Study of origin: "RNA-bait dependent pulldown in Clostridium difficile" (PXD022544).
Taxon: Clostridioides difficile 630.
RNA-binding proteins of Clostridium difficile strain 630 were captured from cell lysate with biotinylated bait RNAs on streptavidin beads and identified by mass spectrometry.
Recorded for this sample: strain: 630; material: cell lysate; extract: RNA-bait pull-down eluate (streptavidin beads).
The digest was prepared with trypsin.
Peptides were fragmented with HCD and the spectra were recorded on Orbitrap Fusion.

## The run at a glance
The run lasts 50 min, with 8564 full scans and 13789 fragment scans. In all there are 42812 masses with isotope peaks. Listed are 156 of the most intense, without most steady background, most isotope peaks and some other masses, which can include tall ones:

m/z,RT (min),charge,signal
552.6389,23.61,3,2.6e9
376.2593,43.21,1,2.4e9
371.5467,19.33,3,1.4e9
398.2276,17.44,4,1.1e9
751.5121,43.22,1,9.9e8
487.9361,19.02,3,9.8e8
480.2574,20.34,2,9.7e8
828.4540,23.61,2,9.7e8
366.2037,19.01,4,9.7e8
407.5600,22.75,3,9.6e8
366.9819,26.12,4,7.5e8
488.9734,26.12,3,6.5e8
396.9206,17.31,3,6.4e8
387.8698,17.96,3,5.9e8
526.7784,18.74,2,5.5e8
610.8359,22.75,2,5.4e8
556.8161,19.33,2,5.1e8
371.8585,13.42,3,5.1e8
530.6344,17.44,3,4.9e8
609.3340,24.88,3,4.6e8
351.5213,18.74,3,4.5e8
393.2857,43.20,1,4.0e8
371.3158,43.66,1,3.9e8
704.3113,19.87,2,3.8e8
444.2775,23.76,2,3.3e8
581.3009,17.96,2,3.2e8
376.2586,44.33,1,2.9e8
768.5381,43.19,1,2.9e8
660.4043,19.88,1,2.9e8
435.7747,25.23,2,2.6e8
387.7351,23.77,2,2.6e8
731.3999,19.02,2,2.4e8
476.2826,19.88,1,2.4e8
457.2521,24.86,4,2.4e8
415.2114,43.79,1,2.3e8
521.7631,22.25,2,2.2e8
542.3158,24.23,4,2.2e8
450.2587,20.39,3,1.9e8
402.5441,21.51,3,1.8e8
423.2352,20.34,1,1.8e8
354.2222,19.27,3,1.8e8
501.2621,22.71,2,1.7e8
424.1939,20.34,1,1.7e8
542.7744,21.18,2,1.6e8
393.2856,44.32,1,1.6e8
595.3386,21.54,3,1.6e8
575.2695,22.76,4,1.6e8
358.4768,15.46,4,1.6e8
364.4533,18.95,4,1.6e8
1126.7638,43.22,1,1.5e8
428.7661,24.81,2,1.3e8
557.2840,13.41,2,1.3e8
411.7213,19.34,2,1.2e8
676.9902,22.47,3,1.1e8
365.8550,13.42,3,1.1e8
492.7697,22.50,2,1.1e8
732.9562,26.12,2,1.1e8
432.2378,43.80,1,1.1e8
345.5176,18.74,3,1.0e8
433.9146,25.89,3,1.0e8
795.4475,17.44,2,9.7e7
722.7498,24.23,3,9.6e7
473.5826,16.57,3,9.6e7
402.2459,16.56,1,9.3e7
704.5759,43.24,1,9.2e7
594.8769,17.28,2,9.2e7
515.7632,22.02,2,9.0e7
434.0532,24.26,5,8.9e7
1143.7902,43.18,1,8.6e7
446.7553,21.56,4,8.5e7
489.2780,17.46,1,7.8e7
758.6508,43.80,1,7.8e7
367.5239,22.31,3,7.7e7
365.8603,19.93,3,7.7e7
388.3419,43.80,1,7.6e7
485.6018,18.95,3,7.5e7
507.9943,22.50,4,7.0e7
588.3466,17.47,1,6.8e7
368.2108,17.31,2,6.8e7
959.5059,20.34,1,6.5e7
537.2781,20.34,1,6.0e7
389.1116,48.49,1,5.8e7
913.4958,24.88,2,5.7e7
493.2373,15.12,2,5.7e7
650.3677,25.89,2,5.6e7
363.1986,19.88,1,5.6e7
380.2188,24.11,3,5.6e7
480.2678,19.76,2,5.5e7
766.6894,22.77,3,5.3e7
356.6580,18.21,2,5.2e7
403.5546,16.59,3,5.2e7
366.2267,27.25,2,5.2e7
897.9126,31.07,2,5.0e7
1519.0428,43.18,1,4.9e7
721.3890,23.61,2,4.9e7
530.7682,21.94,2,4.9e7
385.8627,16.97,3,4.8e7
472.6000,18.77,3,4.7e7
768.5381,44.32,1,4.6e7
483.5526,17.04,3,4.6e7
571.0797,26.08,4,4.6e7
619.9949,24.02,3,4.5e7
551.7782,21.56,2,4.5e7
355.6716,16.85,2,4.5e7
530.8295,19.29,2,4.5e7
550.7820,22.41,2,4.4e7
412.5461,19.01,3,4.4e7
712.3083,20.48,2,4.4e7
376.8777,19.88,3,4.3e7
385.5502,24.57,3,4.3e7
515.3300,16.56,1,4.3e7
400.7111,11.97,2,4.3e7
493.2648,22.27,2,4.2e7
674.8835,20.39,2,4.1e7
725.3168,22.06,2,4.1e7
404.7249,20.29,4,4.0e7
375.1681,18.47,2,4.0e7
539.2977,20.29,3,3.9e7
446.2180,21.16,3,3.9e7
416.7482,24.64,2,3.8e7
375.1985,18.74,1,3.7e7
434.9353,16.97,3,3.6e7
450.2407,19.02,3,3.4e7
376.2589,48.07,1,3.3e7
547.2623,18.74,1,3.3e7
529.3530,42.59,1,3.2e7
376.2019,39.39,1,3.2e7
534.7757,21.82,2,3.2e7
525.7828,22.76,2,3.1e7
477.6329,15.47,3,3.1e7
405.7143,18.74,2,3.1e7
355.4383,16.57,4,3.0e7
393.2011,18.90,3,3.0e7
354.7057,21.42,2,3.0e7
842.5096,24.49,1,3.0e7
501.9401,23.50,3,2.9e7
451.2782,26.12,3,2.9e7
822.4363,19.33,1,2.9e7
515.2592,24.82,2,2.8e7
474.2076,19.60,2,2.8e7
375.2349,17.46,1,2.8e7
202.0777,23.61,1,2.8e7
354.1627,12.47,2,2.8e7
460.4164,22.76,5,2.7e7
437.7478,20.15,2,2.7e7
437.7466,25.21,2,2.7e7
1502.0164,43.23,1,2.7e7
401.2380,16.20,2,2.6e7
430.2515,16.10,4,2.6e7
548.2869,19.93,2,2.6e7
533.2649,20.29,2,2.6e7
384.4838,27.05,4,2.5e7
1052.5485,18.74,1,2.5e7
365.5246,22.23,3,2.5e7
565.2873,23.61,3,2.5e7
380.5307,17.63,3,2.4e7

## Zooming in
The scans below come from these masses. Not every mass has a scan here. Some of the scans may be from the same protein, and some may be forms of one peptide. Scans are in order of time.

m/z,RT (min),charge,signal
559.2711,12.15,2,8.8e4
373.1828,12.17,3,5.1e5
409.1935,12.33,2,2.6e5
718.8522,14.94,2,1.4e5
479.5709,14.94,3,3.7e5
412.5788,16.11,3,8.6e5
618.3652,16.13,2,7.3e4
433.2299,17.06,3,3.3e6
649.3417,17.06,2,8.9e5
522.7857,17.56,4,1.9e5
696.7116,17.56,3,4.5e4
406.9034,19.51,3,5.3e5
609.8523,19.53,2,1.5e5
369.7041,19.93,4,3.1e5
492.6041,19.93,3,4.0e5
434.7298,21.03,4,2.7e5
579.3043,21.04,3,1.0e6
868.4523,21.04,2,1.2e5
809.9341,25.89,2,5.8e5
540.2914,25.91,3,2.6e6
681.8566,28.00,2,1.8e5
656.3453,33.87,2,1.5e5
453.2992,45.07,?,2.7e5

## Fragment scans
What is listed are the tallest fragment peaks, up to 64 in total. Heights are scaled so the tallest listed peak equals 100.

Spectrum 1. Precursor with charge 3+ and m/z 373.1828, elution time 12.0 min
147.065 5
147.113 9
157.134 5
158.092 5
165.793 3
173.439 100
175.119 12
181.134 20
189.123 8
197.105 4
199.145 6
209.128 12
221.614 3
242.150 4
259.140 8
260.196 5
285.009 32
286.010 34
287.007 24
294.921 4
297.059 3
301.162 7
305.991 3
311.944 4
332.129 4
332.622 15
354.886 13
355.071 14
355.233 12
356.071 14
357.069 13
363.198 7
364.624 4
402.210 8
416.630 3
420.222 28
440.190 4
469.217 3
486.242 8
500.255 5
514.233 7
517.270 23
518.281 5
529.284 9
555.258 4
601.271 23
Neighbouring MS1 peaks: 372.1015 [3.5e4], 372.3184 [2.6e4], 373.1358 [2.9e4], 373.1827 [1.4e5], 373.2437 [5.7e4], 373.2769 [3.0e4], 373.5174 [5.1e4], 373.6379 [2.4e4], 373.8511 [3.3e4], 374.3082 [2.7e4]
Assignments:
| m/z | ion |
|---|---|
| 158.092 | y1-17 |
| 175.119 | y1 |
| 259.140 | y5^2+ |
| 301.162 | b3 |
| 363.198 | y3 |
| 402.210 | y4-18 |
| 420.222 | y4 |
| 469.217 | b5-17 |
| 486.242 | b5 |
| 517.270 | y5 |
| 601.271 | b6 |
Best candidate: SGRQGDPGTSR
Estimated confidence: near certain, 99%

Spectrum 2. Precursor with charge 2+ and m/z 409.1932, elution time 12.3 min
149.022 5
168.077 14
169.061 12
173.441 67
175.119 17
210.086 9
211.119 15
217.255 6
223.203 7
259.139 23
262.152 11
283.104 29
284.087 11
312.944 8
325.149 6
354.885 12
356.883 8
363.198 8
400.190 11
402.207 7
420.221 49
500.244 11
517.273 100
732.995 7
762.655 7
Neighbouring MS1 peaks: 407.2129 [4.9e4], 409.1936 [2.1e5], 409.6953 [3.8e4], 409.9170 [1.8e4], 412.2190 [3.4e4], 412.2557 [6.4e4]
Relative to scan 1, the neutral mass is about 300.15 Da lighter. Recurring here: scan 1's y1, y3, y4, y5 and y5^2+.
Assignments:
| m/z | ion |
|---|---|
| 168.077 | b2-18 |
| 169.061 | b2-17 |
| 175.119 | y1 |
| 259.139 | y5^2+ |
| 262.152 | y2 |
| 283.104 | b3-18 |
| 284.087 | b3-17 |
| 363.198 | y3 |
| 400.190 | prec-18^2+ |
| 402.207 | y4-18 |
| 420.221 | y4 |
| 500.244 | y5-17 |
| 517.273 | y5 |
Best candidate: QGDPGTSR
Estimated confidence: near certain, 99%

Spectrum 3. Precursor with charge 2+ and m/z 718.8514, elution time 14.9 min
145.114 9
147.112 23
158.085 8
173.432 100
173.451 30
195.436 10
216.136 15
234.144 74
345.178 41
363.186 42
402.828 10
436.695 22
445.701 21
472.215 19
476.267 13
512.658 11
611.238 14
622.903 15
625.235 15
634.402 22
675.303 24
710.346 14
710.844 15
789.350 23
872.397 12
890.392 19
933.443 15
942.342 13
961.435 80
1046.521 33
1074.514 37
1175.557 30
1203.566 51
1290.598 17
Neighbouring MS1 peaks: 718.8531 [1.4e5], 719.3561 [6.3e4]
Assignments:
| m/z | ion |
|---|---|
| 147.112 | y1 |
| 216.136 | y2-18 |
| 234.144 | y2 |
| 345.178 | y3-18 |
| 363.186 | y3 |
| 436.695 | b8-18^2+ |
| 445.701 | b8^2+ |
| 472.215 | b9-18^2+ |
| 476.267 | y4 |
| 675.303 | b6 |
| 710.346 | prec-17^2+ |
| 710.844 | prec-17^2+ 13C |
| 789.350 | b7 |
| 872.397 | b8-18 |
| 890.392 | b8 |
| 933.443 | a9 |
| 961.435 | b9 |
| 1046.521 | a10 |
| 1074.514 | b10 |
| 1175.557 | a11 |
| 1203.566 | b11 |
| 1290.598 | b12 |
Best candidate: RTSSNENTAIESK
Estimated confidence: near certain, 99%

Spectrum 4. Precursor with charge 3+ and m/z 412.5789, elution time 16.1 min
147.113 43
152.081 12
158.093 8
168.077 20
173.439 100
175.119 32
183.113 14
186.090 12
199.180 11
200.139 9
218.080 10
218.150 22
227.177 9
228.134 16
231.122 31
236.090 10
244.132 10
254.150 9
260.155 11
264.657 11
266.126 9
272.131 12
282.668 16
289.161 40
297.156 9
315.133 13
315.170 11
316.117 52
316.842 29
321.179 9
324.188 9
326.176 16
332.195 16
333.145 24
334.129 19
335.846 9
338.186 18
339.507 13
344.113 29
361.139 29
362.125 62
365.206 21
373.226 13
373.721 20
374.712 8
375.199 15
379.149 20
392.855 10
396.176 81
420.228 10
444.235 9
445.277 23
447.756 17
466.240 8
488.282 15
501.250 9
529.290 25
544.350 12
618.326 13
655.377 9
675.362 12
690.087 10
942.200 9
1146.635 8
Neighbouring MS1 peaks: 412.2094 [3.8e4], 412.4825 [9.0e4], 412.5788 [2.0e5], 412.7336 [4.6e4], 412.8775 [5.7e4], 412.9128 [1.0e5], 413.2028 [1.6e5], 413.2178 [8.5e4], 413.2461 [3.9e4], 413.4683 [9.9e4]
Assignments:
| m/z | ion |
|---|---|
| 147.113 | y1 |
| 158.093 | a2 |
| 168.077 | b2-18 |
| 186.090 | b2 |
| 200.139 | y2-18 |
| 218.150 | y2 |
| 282.668 | b5^2+ |
| 315.170 | y3-17 |
| 332.195 | y3 |
| 338.186 | b6-17^2+ |
| 445.277 | y4 |
| 544.350 | y5 |
| 655.377 | y6-17 |
| 675.362 | b6-17 |
Best candidate: QGIKHQVLNAK
Estimated confidence: near certain, 99%

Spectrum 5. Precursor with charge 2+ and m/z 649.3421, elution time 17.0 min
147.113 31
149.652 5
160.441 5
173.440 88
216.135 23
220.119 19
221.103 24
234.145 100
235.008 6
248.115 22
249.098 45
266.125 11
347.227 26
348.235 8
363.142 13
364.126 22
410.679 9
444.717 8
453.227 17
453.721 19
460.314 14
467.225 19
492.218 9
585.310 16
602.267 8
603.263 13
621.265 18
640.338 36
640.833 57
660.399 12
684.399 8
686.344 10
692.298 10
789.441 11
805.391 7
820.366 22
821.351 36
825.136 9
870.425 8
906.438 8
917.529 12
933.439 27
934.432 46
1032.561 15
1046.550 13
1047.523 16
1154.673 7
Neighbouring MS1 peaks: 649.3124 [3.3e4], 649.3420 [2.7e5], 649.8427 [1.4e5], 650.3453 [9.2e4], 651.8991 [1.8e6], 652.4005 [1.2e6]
Assignments:
| m/z | ion |
|---|---|
| 147.113 | y1 |
| 216.135 | y2-18 |
| 234.145 | y2 |
| 248.115 | b2-18 |
| 249.098 | b2-17 |
| 266.125 | b2 |
| 347.227 | y3 |
| 363.142 | b3-18 |
| 364.126 | b3-17 |
| 410.679 | b7-18^2+ |
| 460.314 | y4 |
| 467.225 | b8-18^2+ |
| 492.218 | b4-17 |
| 585.310 | y10^2+ |
| 621.265 | b5-17 |
| 640.338 | prec-18^2+ |
| 640.833 | prec-17^2+ |
| 660.399 | y6 |
| 692.298 | b6-17 |
| 789.441 | y7 |
| 820.366 | b7-18 |
| 821.351 | b7-17 |
| 917.529 | y8 |
| 933.439 | b8-18 |
| 934.432 | b8-17 |
| 1032.561 | y9 |
| 1047.523 | b9-17 |
Best candidate: QHDKEAEIISK
Estimated confidence: near certain, 99%

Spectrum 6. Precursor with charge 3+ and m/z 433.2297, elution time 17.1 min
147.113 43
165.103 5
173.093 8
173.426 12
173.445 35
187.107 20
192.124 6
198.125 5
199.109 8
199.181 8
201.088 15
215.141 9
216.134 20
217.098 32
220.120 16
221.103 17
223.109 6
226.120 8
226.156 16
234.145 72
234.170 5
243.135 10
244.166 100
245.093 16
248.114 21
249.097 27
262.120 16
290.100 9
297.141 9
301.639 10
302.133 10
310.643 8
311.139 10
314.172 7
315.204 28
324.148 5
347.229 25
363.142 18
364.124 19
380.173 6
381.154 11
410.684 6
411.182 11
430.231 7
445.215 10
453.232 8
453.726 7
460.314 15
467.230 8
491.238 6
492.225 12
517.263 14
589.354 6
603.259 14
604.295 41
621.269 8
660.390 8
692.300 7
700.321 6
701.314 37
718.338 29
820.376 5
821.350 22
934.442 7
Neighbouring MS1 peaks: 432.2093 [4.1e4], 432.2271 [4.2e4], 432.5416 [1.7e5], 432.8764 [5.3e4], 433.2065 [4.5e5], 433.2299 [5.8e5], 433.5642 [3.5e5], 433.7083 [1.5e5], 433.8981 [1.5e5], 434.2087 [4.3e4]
The same neutral mass as scan 5, at another charge and at about the same time. Recurring here: that scan's y1, y2, y3, y4 and y6.
Assignments:
| m/z | ion |
|---|---|
| 147.113 | y1 |
| 216.134 | y2-18 |
| 234.145 | y2 |
| 248.114 | b2-18 |
| 249.097 | b2-17 |
| 310.643 | b5-18^2+ |
| 311.139 | b5-17^2+ |
| 314.172 | int(AEI) |
| 347.229 | y3 |
| 363.142 | b3-18 |
| 364.124 | b3-17 |
| 381.154 | b3 |
| 410.684 | b7-18^2+ |
| 460.314 | y4 |
| 467.230 | b8-18^2+ |
| 491.238 | b4-18 |
| 492.225 | b4-17 |
| 589.354 | y5 |
| 621.269 | b5-17 |
| 660.390 | y6 |
| 692.300 | b6-17 |
| 821.350 | b7-17 |
Best candidate: QHDKEAEIISK
Estimated confidence: near certain, 99%
Likely also present: FNSSDAPK (2+), giving y2 244.166, b2 262.120, y3 315.204, y4 430.231, y5 517.263, y6 604.295, y7 718.338

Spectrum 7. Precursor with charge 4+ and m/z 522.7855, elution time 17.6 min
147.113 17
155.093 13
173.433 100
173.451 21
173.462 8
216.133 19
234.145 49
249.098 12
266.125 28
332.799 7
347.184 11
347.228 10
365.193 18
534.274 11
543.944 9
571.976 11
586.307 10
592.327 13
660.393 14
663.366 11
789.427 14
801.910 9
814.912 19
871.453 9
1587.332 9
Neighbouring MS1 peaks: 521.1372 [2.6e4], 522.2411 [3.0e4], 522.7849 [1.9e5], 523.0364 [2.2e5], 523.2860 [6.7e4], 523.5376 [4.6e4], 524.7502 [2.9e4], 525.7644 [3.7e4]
Relative to scan 5, this peptide measures about 790.44 Da heavier. Shared peaks include scan 5's y1, y2, y3, y6 and y7.
Assignments:
| m/z | ion |
|---|---|
| 147.113 | y1 |
| 216.133 | y2-18 |
| 234.145 | y2 |
| 249.098 | b2-17 |
| 266.125 | b2 |
| 347.184 | b3-18 |
| 347.228 | y3 |
| 365.193 | b3 |
| 586.307 | b10^2+ |
| 592.327 | b5 |
| 660.393 | y6 |
| 663.366 | b6 |
| 789.427 | y7 |
| 814.912 | b14^2+ |
| 871.453 | b15^2+ |
Best candidate: HQVLNAKQHDKEAEIISK
Estimated confidence: near certain, 99%

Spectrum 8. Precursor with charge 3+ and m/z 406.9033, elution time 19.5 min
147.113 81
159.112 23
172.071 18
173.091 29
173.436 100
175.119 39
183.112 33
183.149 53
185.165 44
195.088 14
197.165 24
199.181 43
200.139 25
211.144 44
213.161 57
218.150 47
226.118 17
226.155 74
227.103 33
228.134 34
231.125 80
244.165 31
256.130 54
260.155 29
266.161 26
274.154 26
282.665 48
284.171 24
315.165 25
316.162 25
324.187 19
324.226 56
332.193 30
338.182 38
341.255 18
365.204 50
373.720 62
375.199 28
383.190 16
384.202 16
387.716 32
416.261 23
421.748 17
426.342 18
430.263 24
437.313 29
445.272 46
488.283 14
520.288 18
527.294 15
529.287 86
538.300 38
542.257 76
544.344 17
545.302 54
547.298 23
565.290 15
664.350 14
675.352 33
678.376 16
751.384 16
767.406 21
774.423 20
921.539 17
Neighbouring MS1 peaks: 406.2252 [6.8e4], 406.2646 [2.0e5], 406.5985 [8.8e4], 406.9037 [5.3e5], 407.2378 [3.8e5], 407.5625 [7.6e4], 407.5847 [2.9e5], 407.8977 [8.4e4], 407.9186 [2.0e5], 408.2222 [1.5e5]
Against scan 4, this peptide measures about 17.03 Da lighter. Recurring here: that scan's y1, y2, y3, y4 and y5. Shifted by that mass, divided by the ion's charge: scan 4's b5^2+ to 274.154.
Assignments:
| m/z | ion |
|---|---|
| 147.113 | y1 |
| 200.139 | y2-18 |
| 218.150 | y2 |
| 274.154 | b5^2+ |
| 315.165 | y3-17 |
| 332.193 | y3 |
| 338.182 | b6^2+ |
| 387.716 | b7^2+ |
| 445.272 | y4 |
| 529.287 | b5-18 |
| 544.344 | y5 |
| 547.298 | b5 |
| 675.352 | b6 |
| 774.423 | b7 |
Best candidate: [Gln->pyro-Glu]-QGIKHQVLNAK
Estimated confidence: near certain, 99%

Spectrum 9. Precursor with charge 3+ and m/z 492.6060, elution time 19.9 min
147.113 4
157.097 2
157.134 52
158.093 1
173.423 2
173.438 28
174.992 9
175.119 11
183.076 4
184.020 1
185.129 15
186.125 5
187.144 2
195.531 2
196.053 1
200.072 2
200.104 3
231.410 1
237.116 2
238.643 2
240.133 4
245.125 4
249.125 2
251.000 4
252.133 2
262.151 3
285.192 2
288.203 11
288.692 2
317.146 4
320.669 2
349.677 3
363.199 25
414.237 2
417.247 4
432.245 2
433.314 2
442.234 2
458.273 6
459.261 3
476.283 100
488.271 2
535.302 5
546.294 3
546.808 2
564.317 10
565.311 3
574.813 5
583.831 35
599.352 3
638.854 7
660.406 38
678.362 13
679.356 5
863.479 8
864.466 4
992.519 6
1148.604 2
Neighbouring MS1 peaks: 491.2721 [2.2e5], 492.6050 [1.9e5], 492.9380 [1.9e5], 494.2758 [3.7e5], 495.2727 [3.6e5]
Assignments:
| m/z | ion |
|---|---|
| 158.093 | y1-17 |
| 175.119 | y1 |
| 183.076 | b2-17 |
| 200.104 | b2 |
| 288.203 | y2 |
| 417.247 | y3 |
| 432.245 | y7^2+ |
| 546.294 | y9^2+ |
| 564.317 | y4 |
| 574.813 | y10^2+ |
| 638.854 | y11^2+ |
| 678.362 | y5 |
| 863.479 | y7 |
| 992.519 | y8 |
| 1148.604 | y10 |
Best candidate: AQKGVEGKNFEIR
Estimated confidence: near certain, 99%

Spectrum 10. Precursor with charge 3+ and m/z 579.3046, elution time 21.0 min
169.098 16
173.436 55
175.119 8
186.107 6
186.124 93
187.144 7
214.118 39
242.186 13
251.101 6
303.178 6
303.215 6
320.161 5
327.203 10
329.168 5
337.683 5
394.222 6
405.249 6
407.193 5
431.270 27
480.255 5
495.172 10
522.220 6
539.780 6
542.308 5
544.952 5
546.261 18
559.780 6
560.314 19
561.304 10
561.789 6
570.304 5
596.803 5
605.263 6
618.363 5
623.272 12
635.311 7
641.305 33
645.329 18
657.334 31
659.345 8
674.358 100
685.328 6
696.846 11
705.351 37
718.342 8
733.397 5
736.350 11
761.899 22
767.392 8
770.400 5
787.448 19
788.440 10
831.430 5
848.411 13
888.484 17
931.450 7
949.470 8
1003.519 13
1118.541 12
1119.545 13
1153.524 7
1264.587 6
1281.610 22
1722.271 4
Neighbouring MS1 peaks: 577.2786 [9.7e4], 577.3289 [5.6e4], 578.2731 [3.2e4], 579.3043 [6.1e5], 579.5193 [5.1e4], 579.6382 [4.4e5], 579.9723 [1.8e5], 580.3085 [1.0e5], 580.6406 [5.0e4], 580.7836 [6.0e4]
Assignments:
| m/z | ion |
|---|---|
| 186.124 | a2 |
| 214.118 | b2 |
| 242.186 | int(LK) |
| 303.215 | y2 |
| 327.203 | b3 |
| 329.168 | y5-17^2+ |
| 337.683 | y5^2+ |
| 394.222 | y6^2+ |
| 405.249 | int(LKY) |
| 407.193 | int(KYD) |
| 431.270 | y3 |
| 495.172 | int(YDDT) |
| 522.220 | int(KYDD) |
| 542.308 | y4-18 |
| 559.780 | y9^2+ |
| 560.314 | y4 |
| 618.363 | b5 |
| 641.305 | y10^2+ |
| 657.334 | y5-17 |
| 674.358 | y5 |
| 696.846 | y11-17^2+ |
| 705.351 | y11^2+ |
| 733.397 | b6 |
| 761.899 | y12^2+ |
| 787.448 | y6 |
| 848.411 | b7 |
| 888.484 | y7 |
| 931.450 | b8-18 |
| 949.470 | b8 |
| 1003.519 | y8 |
| 1118.541 | y9 |
| 1119.545 | y9 13C |
| 1264.587 | y10-17 |
| 1281.610 | y10 |
Best candidate: NVLKYDDTINEQRK
Estimated confidence: near certain, 99%

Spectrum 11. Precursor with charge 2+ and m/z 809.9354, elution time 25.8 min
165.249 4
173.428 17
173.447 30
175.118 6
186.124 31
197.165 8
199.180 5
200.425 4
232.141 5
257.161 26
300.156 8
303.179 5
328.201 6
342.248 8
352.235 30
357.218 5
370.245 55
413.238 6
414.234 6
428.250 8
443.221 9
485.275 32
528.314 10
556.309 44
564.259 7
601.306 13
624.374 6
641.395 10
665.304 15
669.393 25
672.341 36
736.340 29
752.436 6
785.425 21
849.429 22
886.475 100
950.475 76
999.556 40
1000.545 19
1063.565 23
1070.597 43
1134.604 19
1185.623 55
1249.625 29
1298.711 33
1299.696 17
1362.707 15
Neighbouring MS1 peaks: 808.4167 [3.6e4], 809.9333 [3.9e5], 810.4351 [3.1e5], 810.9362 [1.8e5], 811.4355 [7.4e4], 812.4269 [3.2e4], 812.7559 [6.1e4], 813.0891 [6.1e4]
Assignments:
| m/z | ion |
|---|---|
| 175.118 | y1 |
| 186.124 | int(GK) |
| 232.141 | y2 |
| 257.161 | b3 |
| 300.156 | int(LDA) |
| 303.179 | y3 |
| 342.248 | a4 |
| 352.235 | b4-18 |
| 370.245 | b4 |
| 413.238 | int(LDAI) |
| 414.234 | int(GKLD) |
| 428.250 | int(KLDA) |
| 485.275 | b5 |
| 528.314 | b11^2+ |
| 556.309 | b6 |
| 564.259 | y5 |
| 601.306 | y6-64 |
| 641.395 | a7 |
| 665.304 | y6 |
| 669.393 | b7 |
| 672.341 | y7-64 |
| 736.340 | y7 |
| 752.436 | b8-18 |
| 785.425 | y8-64 |
| 849.429 | y8 |
| 886.475 | y9-64 |
| 950.475 | y9 |
| 999.556 | y10-64 |
| 1063.565 | y10 |
| 1070.597 | y11-64 |
| 1134.604 | y11 |
| 1185.623 | y12-64 |
| 1249.625 | y12 |
| 1298.711 | y13-64 |
| 1362.707 | y13 |
Best candidate: AGKLDAITIATNM[Oxidation]AGR
Estimated confidence: near certain, 99%

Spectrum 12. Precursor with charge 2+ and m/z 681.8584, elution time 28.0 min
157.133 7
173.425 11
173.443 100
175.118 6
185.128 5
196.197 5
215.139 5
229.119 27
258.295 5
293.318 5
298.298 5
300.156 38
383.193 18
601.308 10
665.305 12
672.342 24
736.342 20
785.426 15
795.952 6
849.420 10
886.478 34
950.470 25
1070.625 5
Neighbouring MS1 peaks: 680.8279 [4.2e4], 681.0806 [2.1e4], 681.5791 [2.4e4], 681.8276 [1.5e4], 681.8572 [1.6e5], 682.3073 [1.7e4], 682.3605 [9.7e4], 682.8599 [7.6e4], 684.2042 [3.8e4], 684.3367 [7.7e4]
Compared with scan 11, this peptide measures about 256.15 Da lighter. The peaks in common include that scan's y1, y6, y7, y8 and y9. Shifted by that mass: scan 11's b5 to 229.119 (b2 here), b6 to 300.156 (b3 here).
Assignments:
| m/z | ion |
|---|---|
| 175.118 | y1 |
| 229.119 | b2 |
| 300.156 | b3 |
| 601.308 | y6-64 |
| 665.305 | y6 |
| 672.342 | y7-64 |
| 736.342 | y7 |
| 785.426 | y8-64 |
| 849.420 | y8 |
| 886.478 | y9-64 |
| 950.470 | y9 |
Best candidate: LDAITIATNM[Oxidation]AGR
Estimated confidence: near certain, 99%

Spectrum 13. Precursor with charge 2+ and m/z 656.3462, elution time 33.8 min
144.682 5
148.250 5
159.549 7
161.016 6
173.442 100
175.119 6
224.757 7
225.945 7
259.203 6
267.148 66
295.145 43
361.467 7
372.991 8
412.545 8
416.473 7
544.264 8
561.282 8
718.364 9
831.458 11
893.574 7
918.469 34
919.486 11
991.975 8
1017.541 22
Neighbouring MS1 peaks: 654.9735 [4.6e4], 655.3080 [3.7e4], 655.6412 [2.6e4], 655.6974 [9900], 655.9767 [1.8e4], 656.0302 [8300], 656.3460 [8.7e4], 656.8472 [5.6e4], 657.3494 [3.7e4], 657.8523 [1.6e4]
Assignments:
| m/z | ion |
|---|---|
| 267.148 | a2 |
| 295.145 | b2 |
| 718.364 | y6 |
| 831.458 | y7 |
| 918.469 | y8 |
| 1017.541 | y9 |
Best candidate: FFVSLEDDVIK
Estimated confidence: very likely, 90%

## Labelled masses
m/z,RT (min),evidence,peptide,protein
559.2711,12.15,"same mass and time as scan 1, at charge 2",SGRQGDPGTSR,secA2
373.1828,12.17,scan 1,SGRQGDPGTSR,secA2
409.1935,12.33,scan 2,QGDPGTSR,secA2
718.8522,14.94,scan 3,RTSSNENTAIESK,secA2
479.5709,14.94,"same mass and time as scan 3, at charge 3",RTSSNENTAIESK,secA2
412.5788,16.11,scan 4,QGIKHQVLNAK,secA2
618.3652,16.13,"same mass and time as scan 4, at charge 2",QGIKHQVLNAK,secA2
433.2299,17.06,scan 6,QHDKEAEIISK,secA2
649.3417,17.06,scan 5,QHDKEAEIISK,secA2
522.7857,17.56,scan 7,HQVLNAKQHDKEAEIISK,secA2
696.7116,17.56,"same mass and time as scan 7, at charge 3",HQVLNAKQHDKEAEIISK,secA2
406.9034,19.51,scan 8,[Gln->pyro-Glu]-QGIKHQVLNAK,secA2
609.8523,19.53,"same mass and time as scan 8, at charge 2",[Gln->pyro-Glu]-QGIKHQVLNAK,secA2
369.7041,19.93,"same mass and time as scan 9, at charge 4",AQKGVEGKNFEIR,secA2
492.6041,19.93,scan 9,AQKGVEGKNFEIR,secA2
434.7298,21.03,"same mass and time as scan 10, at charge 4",NVLKYDDTINEQRK,secA2
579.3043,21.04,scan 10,NVLKYDDTINEQRK,secA2
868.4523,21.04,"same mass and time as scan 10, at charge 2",NVLKYDDTINEQRK,secA2
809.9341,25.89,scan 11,AGKLDAITIATNM[Oxidation]AGR,secA2
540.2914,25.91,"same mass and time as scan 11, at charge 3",AGKLDAITIATNM[Oxidation]AGR,secA2
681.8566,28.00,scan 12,LDAITIATNM[Oxidation]AGR,secA2
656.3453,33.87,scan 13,FFVSLEDDVIK,secA2
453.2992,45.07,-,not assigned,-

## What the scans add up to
- Scans 1, 2, 3, 4, 5, 6, 7, 8, 9, 10, 11, 12 and 13: 11 peptides of Protein translocase subunit SecA 2 (secA2, Q183M9). These scans cover residues 451-488, 532-553, 566-578, 587-599 and 601-614 of its 781 residues.